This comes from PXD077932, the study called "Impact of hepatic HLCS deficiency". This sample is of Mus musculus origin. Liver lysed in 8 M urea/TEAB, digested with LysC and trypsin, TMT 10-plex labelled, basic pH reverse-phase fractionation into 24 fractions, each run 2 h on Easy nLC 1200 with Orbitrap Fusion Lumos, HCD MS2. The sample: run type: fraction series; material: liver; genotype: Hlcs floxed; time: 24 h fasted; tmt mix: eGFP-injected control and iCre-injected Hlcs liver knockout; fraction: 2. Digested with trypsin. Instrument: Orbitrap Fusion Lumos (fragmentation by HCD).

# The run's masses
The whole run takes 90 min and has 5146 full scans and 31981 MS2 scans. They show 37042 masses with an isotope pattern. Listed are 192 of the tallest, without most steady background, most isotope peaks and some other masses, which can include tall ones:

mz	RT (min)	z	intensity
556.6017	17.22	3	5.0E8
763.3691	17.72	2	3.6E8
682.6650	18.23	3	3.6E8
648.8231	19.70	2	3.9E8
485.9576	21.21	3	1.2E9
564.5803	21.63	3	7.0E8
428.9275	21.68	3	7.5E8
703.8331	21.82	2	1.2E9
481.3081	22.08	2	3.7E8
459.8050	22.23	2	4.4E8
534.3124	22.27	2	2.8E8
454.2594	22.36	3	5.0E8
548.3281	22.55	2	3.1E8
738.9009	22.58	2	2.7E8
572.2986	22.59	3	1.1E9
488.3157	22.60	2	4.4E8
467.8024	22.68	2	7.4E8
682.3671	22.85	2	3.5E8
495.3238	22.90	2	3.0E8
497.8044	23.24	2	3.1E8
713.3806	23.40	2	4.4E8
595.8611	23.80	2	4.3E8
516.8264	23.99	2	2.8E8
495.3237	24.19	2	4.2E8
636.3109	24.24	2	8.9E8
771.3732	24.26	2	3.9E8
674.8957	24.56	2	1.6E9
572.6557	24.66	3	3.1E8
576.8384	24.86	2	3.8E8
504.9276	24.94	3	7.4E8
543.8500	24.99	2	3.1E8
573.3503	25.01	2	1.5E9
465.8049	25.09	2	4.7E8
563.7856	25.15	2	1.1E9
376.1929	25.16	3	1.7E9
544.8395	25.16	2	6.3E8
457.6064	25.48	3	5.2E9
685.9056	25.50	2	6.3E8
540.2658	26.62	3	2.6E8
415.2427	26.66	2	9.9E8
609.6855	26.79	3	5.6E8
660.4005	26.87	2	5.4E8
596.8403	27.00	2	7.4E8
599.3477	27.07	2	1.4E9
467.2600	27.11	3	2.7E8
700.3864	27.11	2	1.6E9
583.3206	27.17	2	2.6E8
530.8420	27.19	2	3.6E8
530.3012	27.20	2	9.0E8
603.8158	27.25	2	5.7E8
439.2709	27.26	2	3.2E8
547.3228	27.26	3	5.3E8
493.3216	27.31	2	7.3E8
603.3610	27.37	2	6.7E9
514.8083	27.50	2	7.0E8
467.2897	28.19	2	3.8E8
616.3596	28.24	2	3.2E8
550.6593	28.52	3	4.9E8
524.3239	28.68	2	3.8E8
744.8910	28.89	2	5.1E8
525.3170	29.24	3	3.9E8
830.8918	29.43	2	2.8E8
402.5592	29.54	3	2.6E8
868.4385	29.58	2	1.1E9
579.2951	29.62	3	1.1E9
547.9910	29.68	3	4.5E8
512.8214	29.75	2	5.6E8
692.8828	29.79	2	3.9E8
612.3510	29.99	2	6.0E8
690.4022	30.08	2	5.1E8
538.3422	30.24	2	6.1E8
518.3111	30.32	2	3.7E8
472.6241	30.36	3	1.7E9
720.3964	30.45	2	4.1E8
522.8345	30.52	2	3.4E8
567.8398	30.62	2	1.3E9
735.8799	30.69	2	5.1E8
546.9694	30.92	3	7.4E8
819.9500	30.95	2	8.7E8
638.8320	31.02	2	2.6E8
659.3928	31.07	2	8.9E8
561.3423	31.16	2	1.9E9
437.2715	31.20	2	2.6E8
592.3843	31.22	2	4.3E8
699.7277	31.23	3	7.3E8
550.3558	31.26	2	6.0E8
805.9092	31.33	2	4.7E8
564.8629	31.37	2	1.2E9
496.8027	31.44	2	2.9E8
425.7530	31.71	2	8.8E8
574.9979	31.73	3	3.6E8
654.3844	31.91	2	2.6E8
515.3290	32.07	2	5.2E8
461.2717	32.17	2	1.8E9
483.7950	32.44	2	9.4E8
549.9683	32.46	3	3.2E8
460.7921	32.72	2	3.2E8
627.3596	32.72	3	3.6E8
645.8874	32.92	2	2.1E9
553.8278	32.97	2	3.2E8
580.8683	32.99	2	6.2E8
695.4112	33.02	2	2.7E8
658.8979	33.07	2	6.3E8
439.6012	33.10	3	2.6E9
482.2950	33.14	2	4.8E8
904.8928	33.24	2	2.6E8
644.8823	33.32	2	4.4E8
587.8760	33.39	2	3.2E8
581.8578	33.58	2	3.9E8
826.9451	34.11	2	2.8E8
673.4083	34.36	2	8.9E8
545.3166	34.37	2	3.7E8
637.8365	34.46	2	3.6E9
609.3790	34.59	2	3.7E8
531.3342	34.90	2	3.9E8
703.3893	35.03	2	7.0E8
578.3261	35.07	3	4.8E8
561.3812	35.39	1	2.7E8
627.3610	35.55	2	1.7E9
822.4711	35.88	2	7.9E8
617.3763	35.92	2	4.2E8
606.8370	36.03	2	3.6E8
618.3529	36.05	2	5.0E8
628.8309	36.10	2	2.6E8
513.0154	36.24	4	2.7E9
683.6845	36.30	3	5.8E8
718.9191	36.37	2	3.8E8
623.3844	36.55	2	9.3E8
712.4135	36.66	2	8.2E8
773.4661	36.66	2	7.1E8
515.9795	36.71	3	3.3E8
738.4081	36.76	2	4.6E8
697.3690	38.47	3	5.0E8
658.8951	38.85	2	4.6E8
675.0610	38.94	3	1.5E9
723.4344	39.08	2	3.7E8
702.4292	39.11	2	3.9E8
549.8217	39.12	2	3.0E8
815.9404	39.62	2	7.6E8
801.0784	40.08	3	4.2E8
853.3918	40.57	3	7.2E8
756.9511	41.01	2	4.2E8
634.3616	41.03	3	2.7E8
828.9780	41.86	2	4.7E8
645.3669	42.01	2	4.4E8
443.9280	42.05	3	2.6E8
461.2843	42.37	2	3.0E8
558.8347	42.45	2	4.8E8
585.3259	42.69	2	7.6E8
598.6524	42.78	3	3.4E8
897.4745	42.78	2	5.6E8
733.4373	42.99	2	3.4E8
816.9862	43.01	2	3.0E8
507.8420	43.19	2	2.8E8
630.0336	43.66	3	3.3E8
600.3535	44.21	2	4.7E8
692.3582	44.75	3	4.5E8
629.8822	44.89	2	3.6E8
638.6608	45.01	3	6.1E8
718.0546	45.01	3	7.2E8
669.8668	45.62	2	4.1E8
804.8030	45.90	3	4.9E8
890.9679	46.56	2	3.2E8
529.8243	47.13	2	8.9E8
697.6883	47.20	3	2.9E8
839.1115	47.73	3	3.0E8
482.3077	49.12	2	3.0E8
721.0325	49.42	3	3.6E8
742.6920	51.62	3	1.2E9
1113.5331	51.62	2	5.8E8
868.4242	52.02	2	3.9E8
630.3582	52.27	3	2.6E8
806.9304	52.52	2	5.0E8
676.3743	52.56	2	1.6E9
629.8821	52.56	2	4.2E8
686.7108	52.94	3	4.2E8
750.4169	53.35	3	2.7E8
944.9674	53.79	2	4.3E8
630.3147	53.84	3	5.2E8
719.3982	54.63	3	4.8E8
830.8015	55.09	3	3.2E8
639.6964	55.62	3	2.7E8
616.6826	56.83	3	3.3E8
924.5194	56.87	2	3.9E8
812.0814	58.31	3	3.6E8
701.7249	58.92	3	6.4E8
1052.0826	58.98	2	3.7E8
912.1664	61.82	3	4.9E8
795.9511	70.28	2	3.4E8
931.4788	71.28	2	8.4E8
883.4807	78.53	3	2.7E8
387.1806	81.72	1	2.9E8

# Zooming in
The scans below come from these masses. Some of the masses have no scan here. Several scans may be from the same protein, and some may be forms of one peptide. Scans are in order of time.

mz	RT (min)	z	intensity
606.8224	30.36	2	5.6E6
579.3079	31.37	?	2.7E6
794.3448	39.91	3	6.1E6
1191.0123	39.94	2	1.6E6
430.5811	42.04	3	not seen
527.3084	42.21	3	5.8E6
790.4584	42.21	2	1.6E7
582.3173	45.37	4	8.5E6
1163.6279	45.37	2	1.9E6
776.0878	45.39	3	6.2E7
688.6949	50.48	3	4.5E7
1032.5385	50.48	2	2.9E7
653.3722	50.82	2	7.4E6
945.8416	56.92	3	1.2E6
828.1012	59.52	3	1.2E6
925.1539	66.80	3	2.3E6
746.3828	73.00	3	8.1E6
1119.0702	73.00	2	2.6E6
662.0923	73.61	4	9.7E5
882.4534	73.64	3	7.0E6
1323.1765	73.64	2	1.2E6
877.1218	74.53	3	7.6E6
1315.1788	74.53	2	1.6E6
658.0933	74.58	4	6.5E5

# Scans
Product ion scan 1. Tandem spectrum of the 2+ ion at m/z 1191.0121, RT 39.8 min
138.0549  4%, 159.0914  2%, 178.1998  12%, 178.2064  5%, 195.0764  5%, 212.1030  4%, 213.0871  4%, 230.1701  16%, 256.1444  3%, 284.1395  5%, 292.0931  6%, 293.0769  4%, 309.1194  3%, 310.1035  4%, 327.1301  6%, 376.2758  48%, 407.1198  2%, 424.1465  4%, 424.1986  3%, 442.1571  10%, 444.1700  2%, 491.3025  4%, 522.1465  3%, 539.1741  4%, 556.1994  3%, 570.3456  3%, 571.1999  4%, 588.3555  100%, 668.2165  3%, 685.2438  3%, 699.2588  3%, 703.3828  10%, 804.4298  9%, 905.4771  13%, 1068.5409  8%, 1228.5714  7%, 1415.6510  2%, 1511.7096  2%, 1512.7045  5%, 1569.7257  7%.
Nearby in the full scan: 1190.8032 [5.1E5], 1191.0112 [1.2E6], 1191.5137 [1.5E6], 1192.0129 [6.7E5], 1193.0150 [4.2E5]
Peptide call: NPDNDEQGPWC[+57.0215]YTTDPDK[+229.1629] - near certain, 98%
Protein: Plasminogen (Plg, P20918)
Peak identities:
376.2758	y1
491.3025	y2
588.3555	y3
703.3828	y4
804.4298	y5
905.4771	y6
1068.5409	y7
1228.5714	y8
1511.7096	y10
212.1030	b2
327.1301	b3
556.1994	b5
685.2438	b6
570.3456	y3-H2O
195.0764	b2-NH3
309.1194	b3-H2O
310.1035	b3-NH3
424.1465	b4-NH3
539.1741	b5-NH3
668.2165	b6-NH3
213.0871	internal PD
256.1444	internal PW-CO
284.1395	internal PW
442.1571	internal PDND
444.1700	internal PWC[+57.0215]
571.1999	internal PDNDE
699.2588	internal PDNDEQ
159.0914	imm. W
230.1701	cleaved tag

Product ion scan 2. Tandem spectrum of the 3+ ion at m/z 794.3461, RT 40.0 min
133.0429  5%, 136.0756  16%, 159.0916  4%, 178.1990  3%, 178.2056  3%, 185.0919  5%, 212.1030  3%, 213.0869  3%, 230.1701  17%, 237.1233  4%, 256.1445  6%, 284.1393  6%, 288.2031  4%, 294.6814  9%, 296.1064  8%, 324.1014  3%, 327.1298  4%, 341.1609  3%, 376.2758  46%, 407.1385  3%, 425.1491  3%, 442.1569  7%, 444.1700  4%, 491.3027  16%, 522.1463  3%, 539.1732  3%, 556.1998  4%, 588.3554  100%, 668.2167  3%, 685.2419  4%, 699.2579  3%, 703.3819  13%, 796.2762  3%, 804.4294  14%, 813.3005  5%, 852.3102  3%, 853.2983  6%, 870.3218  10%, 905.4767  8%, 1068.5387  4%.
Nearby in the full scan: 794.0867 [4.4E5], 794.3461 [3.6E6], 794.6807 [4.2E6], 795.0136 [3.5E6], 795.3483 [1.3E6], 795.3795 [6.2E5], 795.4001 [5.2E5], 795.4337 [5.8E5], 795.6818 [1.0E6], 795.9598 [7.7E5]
Same neutral mass as scan 1, in a different charge state and at about the same time. The peaks in common include scan 1's b6, y1, y2, y3, y4, y5, y6 and y7.
Peptide call: NPDNDEQGPWC[+57.0215]YTTDPDK[+229.1629] - near certain, 98%
Protein: Plasminogen (Plg, P20918)
Peak identities:
376.2758	y1
491.3027	y2
588.3554	y3
294.6814	y3^2
703.3819	y4
804.4294	y5
905.4767	y6
1068.5387	y7
212.1030	b2
327.1298	b3
556.1998	b5
685.2419	b6
813.3005	b7
870.3218	b8
539.1732	b5-NH3
668.2167	b6-NH3
796.2762	b7-NH3
852.3102	b8-H2O
853.2983	b8-NH3
185.0919	internal PD-CO
213.0869	internal PD
256.1445	internal PW-CO
284.1393	internal PW
296.1064	internal C[+57.0215]Y-CO
324.1014	internal C[+57.0215]Y
341.1609	internal GPW
407.1385	internal C[+57.0215]YT-H2O
425.1491	internal C[+57.0215]YT
442.1569	internal PDND
444.1700	internal PWC[+57.0215]
699.2579	internal PDNDEQ
133.0429	imm. C(cam)
136.0756	imm. Y
159.0916	imm. W
230.1701	cleaved tag

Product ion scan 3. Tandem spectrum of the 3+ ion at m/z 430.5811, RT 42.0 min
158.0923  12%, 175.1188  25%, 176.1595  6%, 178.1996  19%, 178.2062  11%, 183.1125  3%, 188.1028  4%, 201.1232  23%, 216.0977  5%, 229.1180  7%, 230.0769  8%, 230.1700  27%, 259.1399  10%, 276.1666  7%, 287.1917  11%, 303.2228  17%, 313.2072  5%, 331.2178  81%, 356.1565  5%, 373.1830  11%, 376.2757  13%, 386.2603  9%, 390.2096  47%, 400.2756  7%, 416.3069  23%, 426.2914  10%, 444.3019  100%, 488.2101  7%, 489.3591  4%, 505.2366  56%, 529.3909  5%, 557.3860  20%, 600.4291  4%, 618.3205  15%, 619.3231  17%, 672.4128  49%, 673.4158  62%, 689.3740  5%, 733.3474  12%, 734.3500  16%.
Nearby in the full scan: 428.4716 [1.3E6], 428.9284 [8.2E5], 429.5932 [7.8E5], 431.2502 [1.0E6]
Peptide call: [+229.1629]-TLLDIDNTR - near certain, 99%
Protein: Keratin, type I cytoskeletal 9 (KRT9, P35527, Homo sapiens) (or a close relative), a common contaminant
Peak identities:
175.1188	y1
276.1666	y2
390.2096	y3
505.2366	y4
618.3205	y5
733.3474	y6
331.2178	b1
444.3019	b2
557.3860	b3
672.4128	b4
158.0923	y1-NH3
259.1399	y2-NH3
373.1830	y3-NH3
488.2101	y4-NH3
426.2914	b2-H2O
303.2228	a1
416.3069	a2
529.3909	a3
188.1028	internal NT-CO
201.1232	internal LD-CO
216.0977	internal NT
229.1180	internal LD
230.0769	internal DN
230.1700	cleaved tag

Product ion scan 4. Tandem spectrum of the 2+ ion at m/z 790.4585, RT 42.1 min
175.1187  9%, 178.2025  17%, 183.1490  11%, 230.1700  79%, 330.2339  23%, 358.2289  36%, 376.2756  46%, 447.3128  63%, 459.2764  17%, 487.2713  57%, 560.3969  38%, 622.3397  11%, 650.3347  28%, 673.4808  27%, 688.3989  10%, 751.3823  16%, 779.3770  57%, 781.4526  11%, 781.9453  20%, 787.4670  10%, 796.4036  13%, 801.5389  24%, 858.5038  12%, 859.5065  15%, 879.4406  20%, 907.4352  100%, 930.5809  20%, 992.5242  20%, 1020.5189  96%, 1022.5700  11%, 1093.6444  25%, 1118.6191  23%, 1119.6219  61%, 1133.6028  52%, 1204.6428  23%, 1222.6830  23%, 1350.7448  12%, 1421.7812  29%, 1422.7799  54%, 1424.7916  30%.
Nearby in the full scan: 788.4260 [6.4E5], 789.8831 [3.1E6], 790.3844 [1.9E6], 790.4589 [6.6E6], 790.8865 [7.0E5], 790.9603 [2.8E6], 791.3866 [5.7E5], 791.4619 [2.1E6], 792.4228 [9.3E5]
Peptide call: [+229.1629]-QEYEQLIAK[+229.1629] - near certain, 99%
Protein: Keratin, type I cytoskeletal 9 (KRT9, P35527, Homo sapiens) (or a close relative), a common contaminant
Peak identities:
376.2756	y1
447.3128	y2
560.3969	y3
673.4808	y4
801.5389	y5
930.5809	y6
1093.6444	y7
1222.6830	y8
358.2289	b1
487.2713	b2
650.3347	b3
779.3770	b4
907.4352	b5
1020.5189	b6
1133.6028	b7
1204.6428	b8
330.2339	a1
459.2764	a2
622.3397	a3
751.3823	a4
879.4406	a5
992.5242	a6
781.4526	precursor-H2O^2
781.9453	precursor-NH3^2
230.1700	cleaved tag

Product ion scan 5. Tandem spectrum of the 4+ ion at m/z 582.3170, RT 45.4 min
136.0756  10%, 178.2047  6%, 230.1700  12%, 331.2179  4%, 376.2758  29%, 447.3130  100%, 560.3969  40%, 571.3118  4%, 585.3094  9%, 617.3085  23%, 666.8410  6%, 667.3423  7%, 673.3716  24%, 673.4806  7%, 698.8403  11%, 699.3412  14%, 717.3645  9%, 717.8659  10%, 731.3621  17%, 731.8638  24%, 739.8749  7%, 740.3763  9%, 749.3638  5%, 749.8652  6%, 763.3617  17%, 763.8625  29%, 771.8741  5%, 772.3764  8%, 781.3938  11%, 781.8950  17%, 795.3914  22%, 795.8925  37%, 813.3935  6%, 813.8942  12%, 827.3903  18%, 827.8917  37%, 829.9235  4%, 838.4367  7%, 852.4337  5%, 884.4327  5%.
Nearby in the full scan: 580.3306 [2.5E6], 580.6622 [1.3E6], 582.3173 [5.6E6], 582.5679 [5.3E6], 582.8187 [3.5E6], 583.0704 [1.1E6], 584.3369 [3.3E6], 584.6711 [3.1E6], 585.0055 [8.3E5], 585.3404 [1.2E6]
Against scan 4, the neutral mass is about 746.34 Da heavier. The peaks in common include scan 4's y1, y2, y3 and y4.
Peptide call: [+229.1629]-TLNDM[+15.9949]RQEYEQLIAK[+229.1629] - near certain, 99%
Protein: Keratin, type I cytoskeletal 9 (KRT9, P35527, Homo sapiens) (or a close relative), a common contaminant
Peak identities:
376.2758	y1
447.3130	y2
560.3969	y3
673.4806	y4
331.2179	b1
673.3716	b4
617.3085	b8^2
698.8403	b9^2
763.3617	b10^2
827.3903	b11^2
136.0756	imm. Y
230.1700	cleaved tag
699.3412	b9^2 iso1
763.8625	b10^2 iso1

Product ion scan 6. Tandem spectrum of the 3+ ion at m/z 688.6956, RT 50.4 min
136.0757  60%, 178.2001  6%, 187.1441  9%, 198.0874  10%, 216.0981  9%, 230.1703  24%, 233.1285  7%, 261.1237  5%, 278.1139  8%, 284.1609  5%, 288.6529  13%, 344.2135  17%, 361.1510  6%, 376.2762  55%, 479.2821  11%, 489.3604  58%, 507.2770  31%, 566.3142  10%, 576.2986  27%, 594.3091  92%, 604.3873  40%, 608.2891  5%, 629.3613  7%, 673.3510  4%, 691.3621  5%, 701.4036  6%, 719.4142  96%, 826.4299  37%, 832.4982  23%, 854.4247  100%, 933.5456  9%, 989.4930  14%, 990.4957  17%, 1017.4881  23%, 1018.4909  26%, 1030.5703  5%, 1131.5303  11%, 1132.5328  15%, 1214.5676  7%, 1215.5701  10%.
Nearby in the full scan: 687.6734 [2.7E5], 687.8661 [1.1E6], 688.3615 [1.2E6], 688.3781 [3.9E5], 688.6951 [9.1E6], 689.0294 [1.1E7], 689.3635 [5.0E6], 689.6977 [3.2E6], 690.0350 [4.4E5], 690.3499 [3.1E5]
Peptide call: [+229.1629]-NYSPYYNTIDDLK[+229.1629] - near certain, 99%
Protein: Keratin, type I cytoskeletal 9 (KRT9, P35527, Homo sapiens) (or a close relative), a common contaminant
Peak identities:
376.2762	y1
489.3604	y2
604.3873	y3
719.4142	y4
832.4982	y5
933.5456	y6
344.2135	b1
507.2770	b2
594.3091	b3
691.3621	b4
854.4247	b5
1017.4881	b6
1131.5303	b7
701.4036	y4-H2O
1030.5703	y7-NH3
576.2986	b3-H2O
673.3510	b4-H2O
1214.5676	b8-H2O
479.2821	a2
566.3142	a3
826.4299	a5
989.4930	a6
198.0874	internal NT-H2O
216.0981	internal NT
233.1285	internal PY-CO
261.1237	internal PY
278.1139	internal YN
136.0757	imm. Y
230.1703	cleaved tag
990.4957	a6 iso1
1018.4909	b6 iso1
1132.5328	b7 iso1
1215.5701	b8-H2O iso1

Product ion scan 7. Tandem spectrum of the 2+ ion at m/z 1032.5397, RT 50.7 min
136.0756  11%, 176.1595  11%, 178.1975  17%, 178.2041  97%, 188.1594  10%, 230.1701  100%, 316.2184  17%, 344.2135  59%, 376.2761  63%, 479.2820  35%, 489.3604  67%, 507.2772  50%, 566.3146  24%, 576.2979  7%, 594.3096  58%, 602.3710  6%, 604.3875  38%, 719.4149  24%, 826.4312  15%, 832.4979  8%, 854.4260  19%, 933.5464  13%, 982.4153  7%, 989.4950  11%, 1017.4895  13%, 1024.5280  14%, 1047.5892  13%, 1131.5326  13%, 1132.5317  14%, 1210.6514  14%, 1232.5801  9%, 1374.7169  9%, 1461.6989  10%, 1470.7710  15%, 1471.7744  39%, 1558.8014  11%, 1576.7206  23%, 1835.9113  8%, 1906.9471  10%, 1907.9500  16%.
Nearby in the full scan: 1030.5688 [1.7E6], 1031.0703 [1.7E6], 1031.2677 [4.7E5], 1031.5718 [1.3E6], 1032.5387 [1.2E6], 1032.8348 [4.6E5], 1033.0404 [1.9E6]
The same neutral mass as scan 6, in a different charge state and at about the same time. Recurring here: scan 6's b6, b7, y1, y2, y3, y4, y5 and y6.
Peptide call: [+229.1629]-NYSPYYNTIDDLK[+229.1629] - near certain, 99%
Protein: Keratin, type I cytoskeletal 9 (KRT9, P35527, Homo sapiens) (or a close relative), a common contaminant
Peak identities:
376.2761	y1
489.3604	y2
604.3875	y3
719.4149	y4
832.4979	y5
933.5464	y6
1047.5892	y7
1210.6514	y8
1470.7710	y10
344.2135	b1
507.2772	b2
594.3096	b3
854.4260	b5
1017.4895	b6
1131.5326	b7
1232.5801	b8
576.2979	b3-H2O
316.2184	a1
479.2820	a2
566.3146	a3
826.4312	a5
989.4950	a6
136.0756	imm. Y
230.1701	cleaved tag
1132.5317	b7 iso1

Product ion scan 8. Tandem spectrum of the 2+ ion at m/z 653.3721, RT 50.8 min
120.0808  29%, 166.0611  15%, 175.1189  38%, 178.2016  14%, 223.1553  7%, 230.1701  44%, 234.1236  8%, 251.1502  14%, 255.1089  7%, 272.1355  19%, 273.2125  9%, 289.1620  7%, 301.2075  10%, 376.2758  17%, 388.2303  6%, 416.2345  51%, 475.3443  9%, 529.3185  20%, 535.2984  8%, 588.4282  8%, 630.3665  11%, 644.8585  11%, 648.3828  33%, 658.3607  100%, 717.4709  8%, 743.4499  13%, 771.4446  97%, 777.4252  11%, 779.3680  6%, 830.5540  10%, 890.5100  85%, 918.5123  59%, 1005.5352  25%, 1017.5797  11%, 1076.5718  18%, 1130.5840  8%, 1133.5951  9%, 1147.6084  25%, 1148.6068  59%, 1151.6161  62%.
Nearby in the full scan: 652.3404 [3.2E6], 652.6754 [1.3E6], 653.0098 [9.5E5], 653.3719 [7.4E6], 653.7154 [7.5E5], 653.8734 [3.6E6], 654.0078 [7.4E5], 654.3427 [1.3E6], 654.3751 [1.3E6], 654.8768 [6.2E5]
Peptide call: [+229.1629]-ADIELFVNR - near certain, 99%
Protein: Transmembrane 9 superfamily member 2 (Tm9sf2, P58021)
Peak identities:
175.1189	y1
289.1620	y2
388.2303	y3
535.2984	y4
648.3828	y5
777.4252	y6
890.5100	y7
1005.5352	y8
301.2075	b1
416.2345	b2
529.3185	b3
658.3607	b4
771.4446	b5
918.5123	b6
1017.5797	b7
272.1355	y2-NH3
273.2125	a1
630.3665	a4
743.4499	a5
644.8585	precursor-NH3^2
120.0808	imm. F
230.1701	cleaved tag

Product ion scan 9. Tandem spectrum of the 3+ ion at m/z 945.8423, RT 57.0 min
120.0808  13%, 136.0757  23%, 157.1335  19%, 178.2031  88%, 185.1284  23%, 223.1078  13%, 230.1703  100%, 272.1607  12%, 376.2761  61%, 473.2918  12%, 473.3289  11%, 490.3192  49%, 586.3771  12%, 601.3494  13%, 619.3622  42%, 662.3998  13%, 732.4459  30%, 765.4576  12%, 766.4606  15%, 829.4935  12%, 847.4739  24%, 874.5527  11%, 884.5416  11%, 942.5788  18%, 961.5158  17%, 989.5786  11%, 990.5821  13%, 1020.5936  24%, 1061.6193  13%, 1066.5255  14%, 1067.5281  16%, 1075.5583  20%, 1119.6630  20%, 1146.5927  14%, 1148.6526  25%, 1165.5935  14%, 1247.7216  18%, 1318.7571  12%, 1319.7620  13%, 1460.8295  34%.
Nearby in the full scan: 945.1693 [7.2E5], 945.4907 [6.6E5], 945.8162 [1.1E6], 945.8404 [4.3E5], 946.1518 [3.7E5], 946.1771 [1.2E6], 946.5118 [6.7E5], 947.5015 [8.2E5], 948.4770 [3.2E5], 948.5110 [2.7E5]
Peptide call: LASYLDK[+229.1629]VQALEEANNDLENK[+229.1629] - near certain, 99%
Protein: Keratin, type I cytoskeletal 9 (KRT9, P35527, Homo sapiens) (or a close relative), a common contaminant
Peak identities:
376.2761	y1
490.3192	y2
619.3622	y3
732.4459	y4
847.4739	y5
961.5158	y6
1075.5583	y7
1146.5927	y8
185.1284	b2
272.1607	b3
1020.5936	b7
1119.6630	b8
1247.7216	b9
1318.7571	b10
473.2918	y2-NH3
601.3494	y3-H2O
157.1335	a2
586.3771	internal LDK[+229.1629]
136.0757	imm. Y
230.1703	cleaved tag
1319.7620	b10 iso1

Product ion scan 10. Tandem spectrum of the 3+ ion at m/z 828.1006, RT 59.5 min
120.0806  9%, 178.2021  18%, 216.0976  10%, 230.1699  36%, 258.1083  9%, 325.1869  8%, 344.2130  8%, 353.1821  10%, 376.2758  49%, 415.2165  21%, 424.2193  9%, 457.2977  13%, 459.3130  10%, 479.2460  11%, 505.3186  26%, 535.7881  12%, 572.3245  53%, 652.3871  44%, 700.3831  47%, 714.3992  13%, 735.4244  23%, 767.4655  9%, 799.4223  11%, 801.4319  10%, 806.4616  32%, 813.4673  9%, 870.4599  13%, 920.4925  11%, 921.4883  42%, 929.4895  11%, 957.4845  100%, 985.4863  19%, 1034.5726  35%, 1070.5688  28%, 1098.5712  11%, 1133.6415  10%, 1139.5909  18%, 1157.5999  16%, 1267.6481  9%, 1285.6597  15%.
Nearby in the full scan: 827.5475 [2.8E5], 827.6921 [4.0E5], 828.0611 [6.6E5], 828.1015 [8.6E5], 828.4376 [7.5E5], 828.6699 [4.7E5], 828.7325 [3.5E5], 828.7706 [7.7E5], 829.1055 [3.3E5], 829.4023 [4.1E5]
Peptide call: [+229.1629]-NLDQEQLSQVLDAM[+15.9949]FEK[+229.1629] - near certain, 99%
Protein: cAMP-dependent protein kinase type II-alpha regulatory subunit (Prkar2a, Q8K1M3)
Peak identities:
376.2758	y1
505.3186	y2
652.3871	y3
799.4223	y4
870.4599	y5
985.4863	y6
1098.5712	y7
344.2130	b1
457.2977	b2
572.3245	b3
700.3831	b4
957.4845	b6
1070.5688	b7
1157.5999	b8
1285.6597	b9
735.4244	y4-CH4SO
806.4616	y5-CH4SO
921.4883	y6-CH4SO
1034.5726	y7-CH4SO
1133.6415	y8-CH4SO
1139.5909	b8-H2O
1267.6481	b9-H2O
929.4895	a6
216.0976	internal SQ
258.1083	internal QE
120.0806	imm. F
230.1699	cleaved tag

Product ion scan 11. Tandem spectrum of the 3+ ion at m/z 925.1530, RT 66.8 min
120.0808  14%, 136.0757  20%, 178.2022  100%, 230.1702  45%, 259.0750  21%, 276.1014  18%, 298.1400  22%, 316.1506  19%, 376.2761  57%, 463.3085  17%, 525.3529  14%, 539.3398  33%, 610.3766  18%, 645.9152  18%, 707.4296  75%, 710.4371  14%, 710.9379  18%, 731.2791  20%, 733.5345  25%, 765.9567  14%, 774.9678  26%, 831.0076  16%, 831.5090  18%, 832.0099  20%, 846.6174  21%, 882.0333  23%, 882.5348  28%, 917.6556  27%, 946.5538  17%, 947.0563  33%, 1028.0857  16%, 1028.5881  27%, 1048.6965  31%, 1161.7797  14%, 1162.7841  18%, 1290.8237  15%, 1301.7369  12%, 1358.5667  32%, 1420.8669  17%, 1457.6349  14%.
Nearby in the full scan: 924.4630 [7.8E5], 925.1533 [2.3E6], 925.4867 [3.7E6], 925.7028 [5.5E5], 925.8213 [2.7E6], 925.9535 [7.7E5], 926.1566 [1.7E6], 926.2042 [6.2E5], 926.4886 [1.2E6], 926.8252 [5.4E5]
Peptide call: SDLEM[+15.9949]QYETLQEELMALK[+229.1629]K[+229.1629] - near certain, 99%
Protein: Keratin, type I cytoskeletal 9 (KRT9, P35527, Homo sapiens) (or a close relative), a common contaminant
Peak identities:
376.2761	y1
733.5345	y2
846.6174	y3
917.6556	y4
1048.6965	y5
1161.7797	y6
1290.8237	y7
645.9152	y7^2
710.4371	y8^2
831.0076	y10^2
316.1506	b3
765.9567	y9-NH3^2
298.1400	b3-H2O
136.0757	imm. Y
230.1702	cleaved tag
710.9379	y8^2 iso1
831.5090	y10^2 iso1
832.0099	y10^2 iso2
1162.7841	y6 iso1

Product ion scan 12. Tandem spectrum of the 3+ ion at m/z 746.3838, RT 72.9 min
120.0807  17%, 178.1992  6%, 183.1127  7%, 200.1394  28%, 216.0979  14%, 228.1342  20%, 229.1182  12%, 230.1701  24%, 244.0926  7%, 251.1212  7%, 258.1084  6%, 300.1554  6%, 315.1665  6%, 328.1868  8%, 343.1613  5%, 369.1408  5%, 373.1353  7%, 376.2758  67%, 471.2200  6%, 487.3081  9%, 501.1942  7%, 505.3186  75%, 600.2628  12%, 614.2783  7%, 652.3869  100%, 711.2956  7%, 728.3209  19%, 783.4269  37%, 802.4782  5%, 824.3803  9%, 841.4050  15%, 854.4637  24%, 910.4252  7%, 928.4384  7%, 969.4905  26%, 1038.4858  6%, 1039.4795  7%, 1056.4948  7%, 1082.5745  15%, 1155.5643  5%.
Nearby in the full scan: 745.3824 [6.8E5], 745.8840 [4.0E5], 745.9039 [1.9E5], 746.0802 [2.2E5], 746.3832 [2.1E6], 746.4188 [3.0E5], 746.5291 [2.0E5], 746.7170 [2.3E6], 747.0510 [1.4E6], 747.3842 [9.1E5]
Compared with scan 10, the neutral mass is about 245.15 Da lighter. Shared peaks include scan 10's y1, y2 and y3.
Peptide call: NLDQEQLSQVLDAMFEK[+229.1629] - near certain, 99%
Protein: cAMP-dependent protein kinase type II-alpha regulatory subunit (Prkar2a, Q8K1M3)
Peak identities:
376.2758	y1
505.3186	y2
652.3869	y3
783.4269	y4
854.4637	y5
969.4905	y6
1082.5745	y7
228.1342	b2
343.1613	b3
471.2200	b4
600.2628	b5
728.3209	b6
841.4050	b7
928.4384	b8
1056.4948	b9
1155.5643	b10
487.3081	y2-H2O
711.2956	b6-NH3
824.3803	b7-NH3
910.4252	b8-H2O
1038.4858	b9-H2O
200.1394	a2
315.1665	a3
216.0979	internal SQ
229.1182	internal LD
244.0926	internal DQ
258.1084	internal QE
300.1554	internal LDA
328.1868	internal VLD
373.1353	internal DQE
501.1942	internal DQEQ
120.0807	imm. F
230.1701	cleaved tag

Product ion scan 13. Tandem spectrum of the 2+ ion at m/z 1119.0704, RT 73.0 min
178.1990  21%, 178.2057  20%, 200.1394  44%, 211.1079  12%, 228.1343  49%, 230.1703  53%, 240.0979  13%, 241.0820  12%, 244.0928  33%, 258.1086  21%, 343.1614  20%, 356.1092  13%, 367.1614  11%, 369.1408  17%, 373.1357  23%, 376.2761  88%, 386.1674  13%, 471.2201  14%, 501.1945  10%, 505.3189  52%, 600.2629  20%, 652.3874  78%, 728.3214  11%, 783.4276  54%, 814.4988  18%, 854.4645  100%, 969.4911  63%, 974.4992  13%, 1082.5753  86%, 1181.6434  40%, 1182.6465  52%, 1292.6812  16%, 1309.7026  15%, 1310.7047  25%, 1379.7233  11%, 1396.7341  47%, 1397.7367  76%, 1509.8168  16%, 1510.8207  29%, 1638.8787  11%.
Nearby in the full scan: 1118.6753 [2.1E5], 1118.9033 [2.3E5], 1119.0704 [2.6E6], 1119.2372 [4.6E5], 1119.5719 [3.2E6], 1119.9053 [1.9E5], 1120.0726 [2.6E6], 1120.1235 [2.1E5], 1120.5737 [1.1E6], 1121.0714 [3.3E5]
The same neutral mass as scan 12, in a different charge state and at about the same time. The peaks in common include scan 12's b6, y1, y2, y3, y4, y5, y6 and y7.
Peptide call: NLDQEQLSQVLDAMFEK[+229.1629] - near certain, 99%
Protein: cAMP-dependent protein kinase type II-alpha regulatory subunit (Prkar2a, Q8K1M3)
Peak identities:
376.2761	y1
505.3189	y2
652.3874	y3
783.4276	y4
854.4645	y5
969.4911	y6
1082.5753	y7
1181.6434	y8
1309.7026	y9
1396.7341	y10
1509.8168	y11
228.1343	b2
343.1614	b3
471.2201	b4
600.2629	b5
728.3214	b6
1292.6812	y9-NH3
211.1079	b2-NH3
200.1394	a2
240.0979	internal QE-H2O
244.0928	internal DQ
258.1086	internal QE
373.1357	internal DQE
386.1674	internal QEQ
501.1945	internal DQEQ
230.1703	cleaved tag
1182.6465	y8 iso1
1397.7367	y10 iso1
1510.8207	y11 iso1

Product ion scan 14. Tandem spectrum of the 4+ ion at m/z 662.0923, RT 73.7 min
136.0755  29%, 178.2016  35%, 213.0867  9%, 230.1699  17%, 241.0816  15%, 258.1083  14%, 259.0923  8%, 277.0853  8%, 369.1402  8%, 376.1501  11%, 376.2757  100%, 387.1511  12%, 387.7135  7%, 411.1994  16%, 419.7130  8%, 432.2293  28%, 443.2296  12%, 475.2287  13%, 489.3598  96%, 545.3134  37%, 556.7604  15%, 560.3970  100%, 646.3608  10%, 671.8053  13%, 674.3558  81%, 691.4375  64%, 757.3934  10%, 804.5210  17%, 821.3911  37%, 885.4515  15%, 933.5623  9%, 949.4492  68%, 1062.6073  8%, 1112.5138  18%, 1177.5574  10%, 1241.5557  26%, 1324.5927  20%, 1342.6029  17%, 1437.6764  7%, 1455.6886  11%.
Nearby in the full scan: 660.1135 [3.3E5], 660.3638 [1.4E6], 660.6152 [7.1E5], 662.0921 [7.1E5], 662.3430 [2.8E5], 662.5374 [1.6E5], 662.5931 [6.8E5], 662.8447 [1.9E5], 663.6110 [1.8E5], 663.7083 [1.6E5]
Peptide call: [+229.1629]-SDLEM[+15.9949]QYETLQEELMALK[+229.1629] - near certain, 99%
Protein: Keratin, type I cytoskeletal 9 (KRT9, P35527, Homo sapiens) (or a close relative), a common contaminant
Peak identities:
376.2757	y1
489.3598	y2
560.3970	y3
691.4375	y4
804.5210	y5
933.5623	y6
1062.6073	y7
432.2293	b2
545.3134	b3
674.3558	b4
821.3911	b5
949.4492	b6
1112.5138	b7
1241.5557	b8
1342.6029	b9
1455.6886	b10
757.3934	b5-CH4SO
885.4515	b6-CH4SO
1177.5574	b8-CH4SO
1324.5927	b9-H2O
1437.6764	b10-H2O
646.3608	a4
241.0816	internal EE-H2O
258.1083	internal QE
259.0923	internal EE
277.0853	internal EM[+15.9949]
369.1402	internal QEE-H2O
387.1511	internal QEE
136.0755	imm. Y
230.1699	cleaved tag

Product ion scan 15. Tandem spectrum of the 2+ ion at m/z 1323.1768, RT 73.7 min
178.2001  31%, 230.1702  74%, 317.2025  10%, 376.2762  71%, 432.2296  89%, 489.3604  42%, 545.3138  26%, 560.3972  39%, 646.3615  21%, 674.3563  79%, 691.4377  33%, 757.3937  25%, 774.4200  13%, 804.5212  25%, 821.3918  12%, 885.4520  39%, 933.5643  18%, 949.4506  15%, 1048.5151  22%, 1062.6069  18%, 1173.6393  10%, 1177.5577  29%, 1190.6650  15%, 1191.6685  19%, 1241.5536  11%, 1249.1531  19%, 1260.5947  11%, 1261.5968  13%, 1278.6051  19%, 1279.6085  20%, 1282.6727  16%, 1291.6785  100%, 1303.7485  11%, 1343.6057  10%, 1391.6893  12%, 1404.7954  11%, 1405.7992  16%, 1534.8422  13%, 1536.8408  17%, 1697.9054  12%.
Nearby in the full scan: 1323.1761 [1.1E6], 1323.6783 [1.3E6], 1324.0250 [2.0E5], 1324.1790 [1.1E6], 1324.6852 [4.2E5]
The same neutral mass as scan 14, at another charge and at about the same time. The peaks in common include scan 14's b8, y1, y2, y3, y4, y5, y6 and y7.
Peptide call: [+229.1629]-SDLEM[+15.9949]QYETLQEELMALK[+229.1629] - near certain, 99%
Protein: Keratin, type I cytoskeletal 9 (KRT9, P35527, Homo sapiens) (or a close relative), a common contaminant
Peak identities:
376.2762	y1
489.3604	y2
560.3972	y3
691.4377	y4
804.5212	y5
933.5643	y6
1062.6069	y7
1190.6650	y8
1303.7485	y9
1404.7954	y10
317.2025	b1
432.2296	b2
545.3138	b3
674.3563	b4
821.3918	b5
949.4506	b6
1241.5536	b8
1173.6393	y8-NH3
757.3937	b5-CH4SO
885.4520	b6-CH4SO
1048.5151	b7-CH4SO
1177.5577	b8-CH4SO
1278.6051	b9-CH4SO
1391.6893	b10-CH4SO
646.3615	a4
230.1702	cleaved tag
1191.6685	y8 iso1
1279.6085	b9-CH4SO iso1
1405.7992	y10 iso1

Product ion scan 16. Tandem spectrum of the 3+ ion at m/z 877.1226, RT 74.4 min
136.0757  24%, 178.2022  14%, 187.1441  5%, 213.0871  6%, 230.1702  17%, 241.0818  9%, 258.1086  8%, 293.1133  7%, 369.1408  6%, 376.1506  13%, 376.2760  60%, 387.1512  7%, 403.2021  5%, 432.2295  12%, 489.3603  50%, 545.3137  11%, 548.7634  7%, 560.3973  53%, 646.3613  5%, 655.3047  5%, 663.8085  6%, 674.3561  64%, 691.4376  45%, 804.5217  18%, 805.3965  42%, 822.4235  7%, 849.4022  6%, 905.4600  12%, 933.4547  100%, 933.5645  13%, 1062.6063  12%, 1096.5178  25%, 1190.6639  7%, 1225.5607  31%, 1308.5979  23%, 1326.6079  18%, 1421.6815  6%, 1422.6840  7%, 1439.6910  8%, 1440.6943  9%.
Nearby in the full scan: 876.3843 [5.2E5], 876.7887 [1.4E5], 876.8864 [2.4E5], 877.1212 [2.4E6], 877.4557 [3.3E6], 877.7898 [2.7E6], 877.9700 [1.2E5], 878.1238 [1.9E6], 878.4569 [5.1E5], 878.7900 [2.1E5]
Relative to scan 15, the neutral mass is about 15.99 Da lighter. Shared peaks include that scan's y1, y2, y3, y4, y5, y6, y7 and y8. Moved by the same mass: that scan's b5 to 805.3965, b6 to 933.4547, b8 to 1225.5607.
Peptide call: [+229.1629]-SDLEMQYETLQEELMALK[+229.1629] - near certain, 99%
Protein: Keratin, type I cytoskeletal 9 (KRT9, P35527, Homo sapiens) (or a close relative), a common contaminant
Peak identities:
376.2760	y1
489.3603	y2
560.3973	y3
691.4376	y4
804.5217	y5
933.5645	y6
1062.6063	y7
1190.6639	y8
432.2295	b2
545.3137	b3
674.3561	b4
805.3965	b5
933.4547	b6
1096.5178	b7
1225.5607	b8
1326.6079	b9
1439.6910	b10
1308.5979	b9-H2O
1421.6815	b10-H2O
646.3613	a4
905.4600	a6
258.1086	internal QE
293.1133	internal YE
369.1408	internal QEE-H2O
387.1512	internal QEE
136.0757	imm. Y
230.1702	cleaved tag
1422.6840	b10-H2O iso1
1440.6943	b10 iso1

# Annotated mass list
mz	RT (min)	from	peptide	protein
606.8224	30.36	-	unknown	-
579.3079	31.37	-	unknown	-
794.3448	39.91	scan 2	NPDNDEQGPWC[+57.0215]YTTDPDK[+229.1629]	Plg
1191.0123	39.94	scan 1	NPDNDEQGPWC[+57.0215]YTTDPDK[+229.1629]	Plg
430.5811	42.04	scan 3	[+229.1629]-TLLDIDNTR	KRT9 of Homo sapiens (or a close relative), a contaminant
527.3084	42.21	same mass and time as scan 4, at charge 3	[+229.1629]-QEYEQLIAK[+229.1629]	KRT9 of Homo sapiens (or a close relative), a contaminant
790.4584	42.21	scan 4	[+229.1629]-QEYEQLIAK[+229.1629]	KRT9 of Homo sapiens (or a close relative), a contaminant
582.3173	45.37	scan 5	[+229.1629]-TLNDM[+15.9949]RQEYEQLIAK[+229.1629]	KRT9 of Homo sapiens (or a close relative), a contaminant
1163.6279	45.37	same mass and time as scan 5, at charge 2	[+229.1629]-TLNDM[+15.9949]RQEYEQLIAK[+229.1629]	KRT9 of Homo sapiens (or a close relative), a contaminant
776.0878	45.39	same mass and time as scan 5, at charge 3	[+229.1629]-TLNDM[+15.9949]RQEYEQLIAK[+229.1629]	KRT9 of Homo sapiens (or a close relative), a contaminant
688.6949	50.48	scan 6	[+229.1629]-NYSPYYNTIDDLK[+229.1629]	KRT9 of Homo sapiens (or a close relative), a contaminant
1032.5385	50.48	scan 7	[+229.1629]-NYSPYYNTIDDLK[+229.1629]	KRT9 of Homo sapiens (or a close relative), a contaminant
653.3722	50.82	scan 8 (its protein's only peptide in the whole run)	[+229.1629]-ADIELFVNR	Tm9sf2 (rests on one peptide)
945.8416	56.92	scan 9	LASYLDK[+229.1629]VQALEEANNDLENK[+229.1629]	KRT9 of Homo sapiens (or a close relative), a contaminant
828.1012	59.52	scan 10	[+229.1629]-NLDQEQLSQVLDAM[+15.9949]FEK[+229.1629]	Prkar2a
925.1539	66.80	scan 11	SDLEM[+15.9949]QYETLQEELMALK[+229.1629]K[+229.1629]	KRT9 of Homo sapiens (or a close relative), a contaminant
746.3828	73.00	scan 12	NLDQEQLSQVLDAMFEK[+229.1629]	Prkar2a
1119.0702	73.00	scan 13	NLDQEQLSQVLDAMFEK[+229.1629]	Prkar2a
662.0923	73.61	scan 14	[+229.1629]-SDLEM[+15.9949]QYETLQEELMALK[+229.1629]	KRT9 of Homo sapiens (or a close relative), a contaminant
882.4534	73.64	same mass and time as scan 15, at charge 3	[+229.1629]-SDLEM[+15.9949]QYETLQEELMALK[+229.1629]	KRT9 of Homo sapiens (or a close relative), a contaminant
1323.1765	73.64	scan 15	[+229.1629]-SDLEM[+15.9949]QYETLQEELMALK[+229.1629]	KRT9 of Homo sapiens (or a close relative), a contaminant
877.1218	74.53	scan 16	[+229.1629]-SDLEMQYETLQEELMALK[+229.1629]	KRT9 of Homo sapiens (or a close relative), a contaminant
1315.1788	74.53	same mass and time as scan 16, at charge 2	[+229.1629]-SDLEMQYETLQEELMALK[+229.1629]	KRT9 of Homo sapiens (or a close relative), a contaminant
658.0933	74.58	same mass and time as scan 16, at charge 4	[+229.1629]-SDLEMQYETLQEELMALK[+229.1629]	KRT9 of Homo sapiens (or a close relative), a contaminant

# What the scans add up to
- Scans 3, 4, 5, 6, 7, 9, 11, 14, 15 and 16: 7 peptides of Keratin, type I cytoskeletal 9 (KRT9, P35527, Homo sapiens), a common contaminant. These scans cover residues 164-184, 200-212, 225-233, 272-290 and 322-336 of its 623 residues.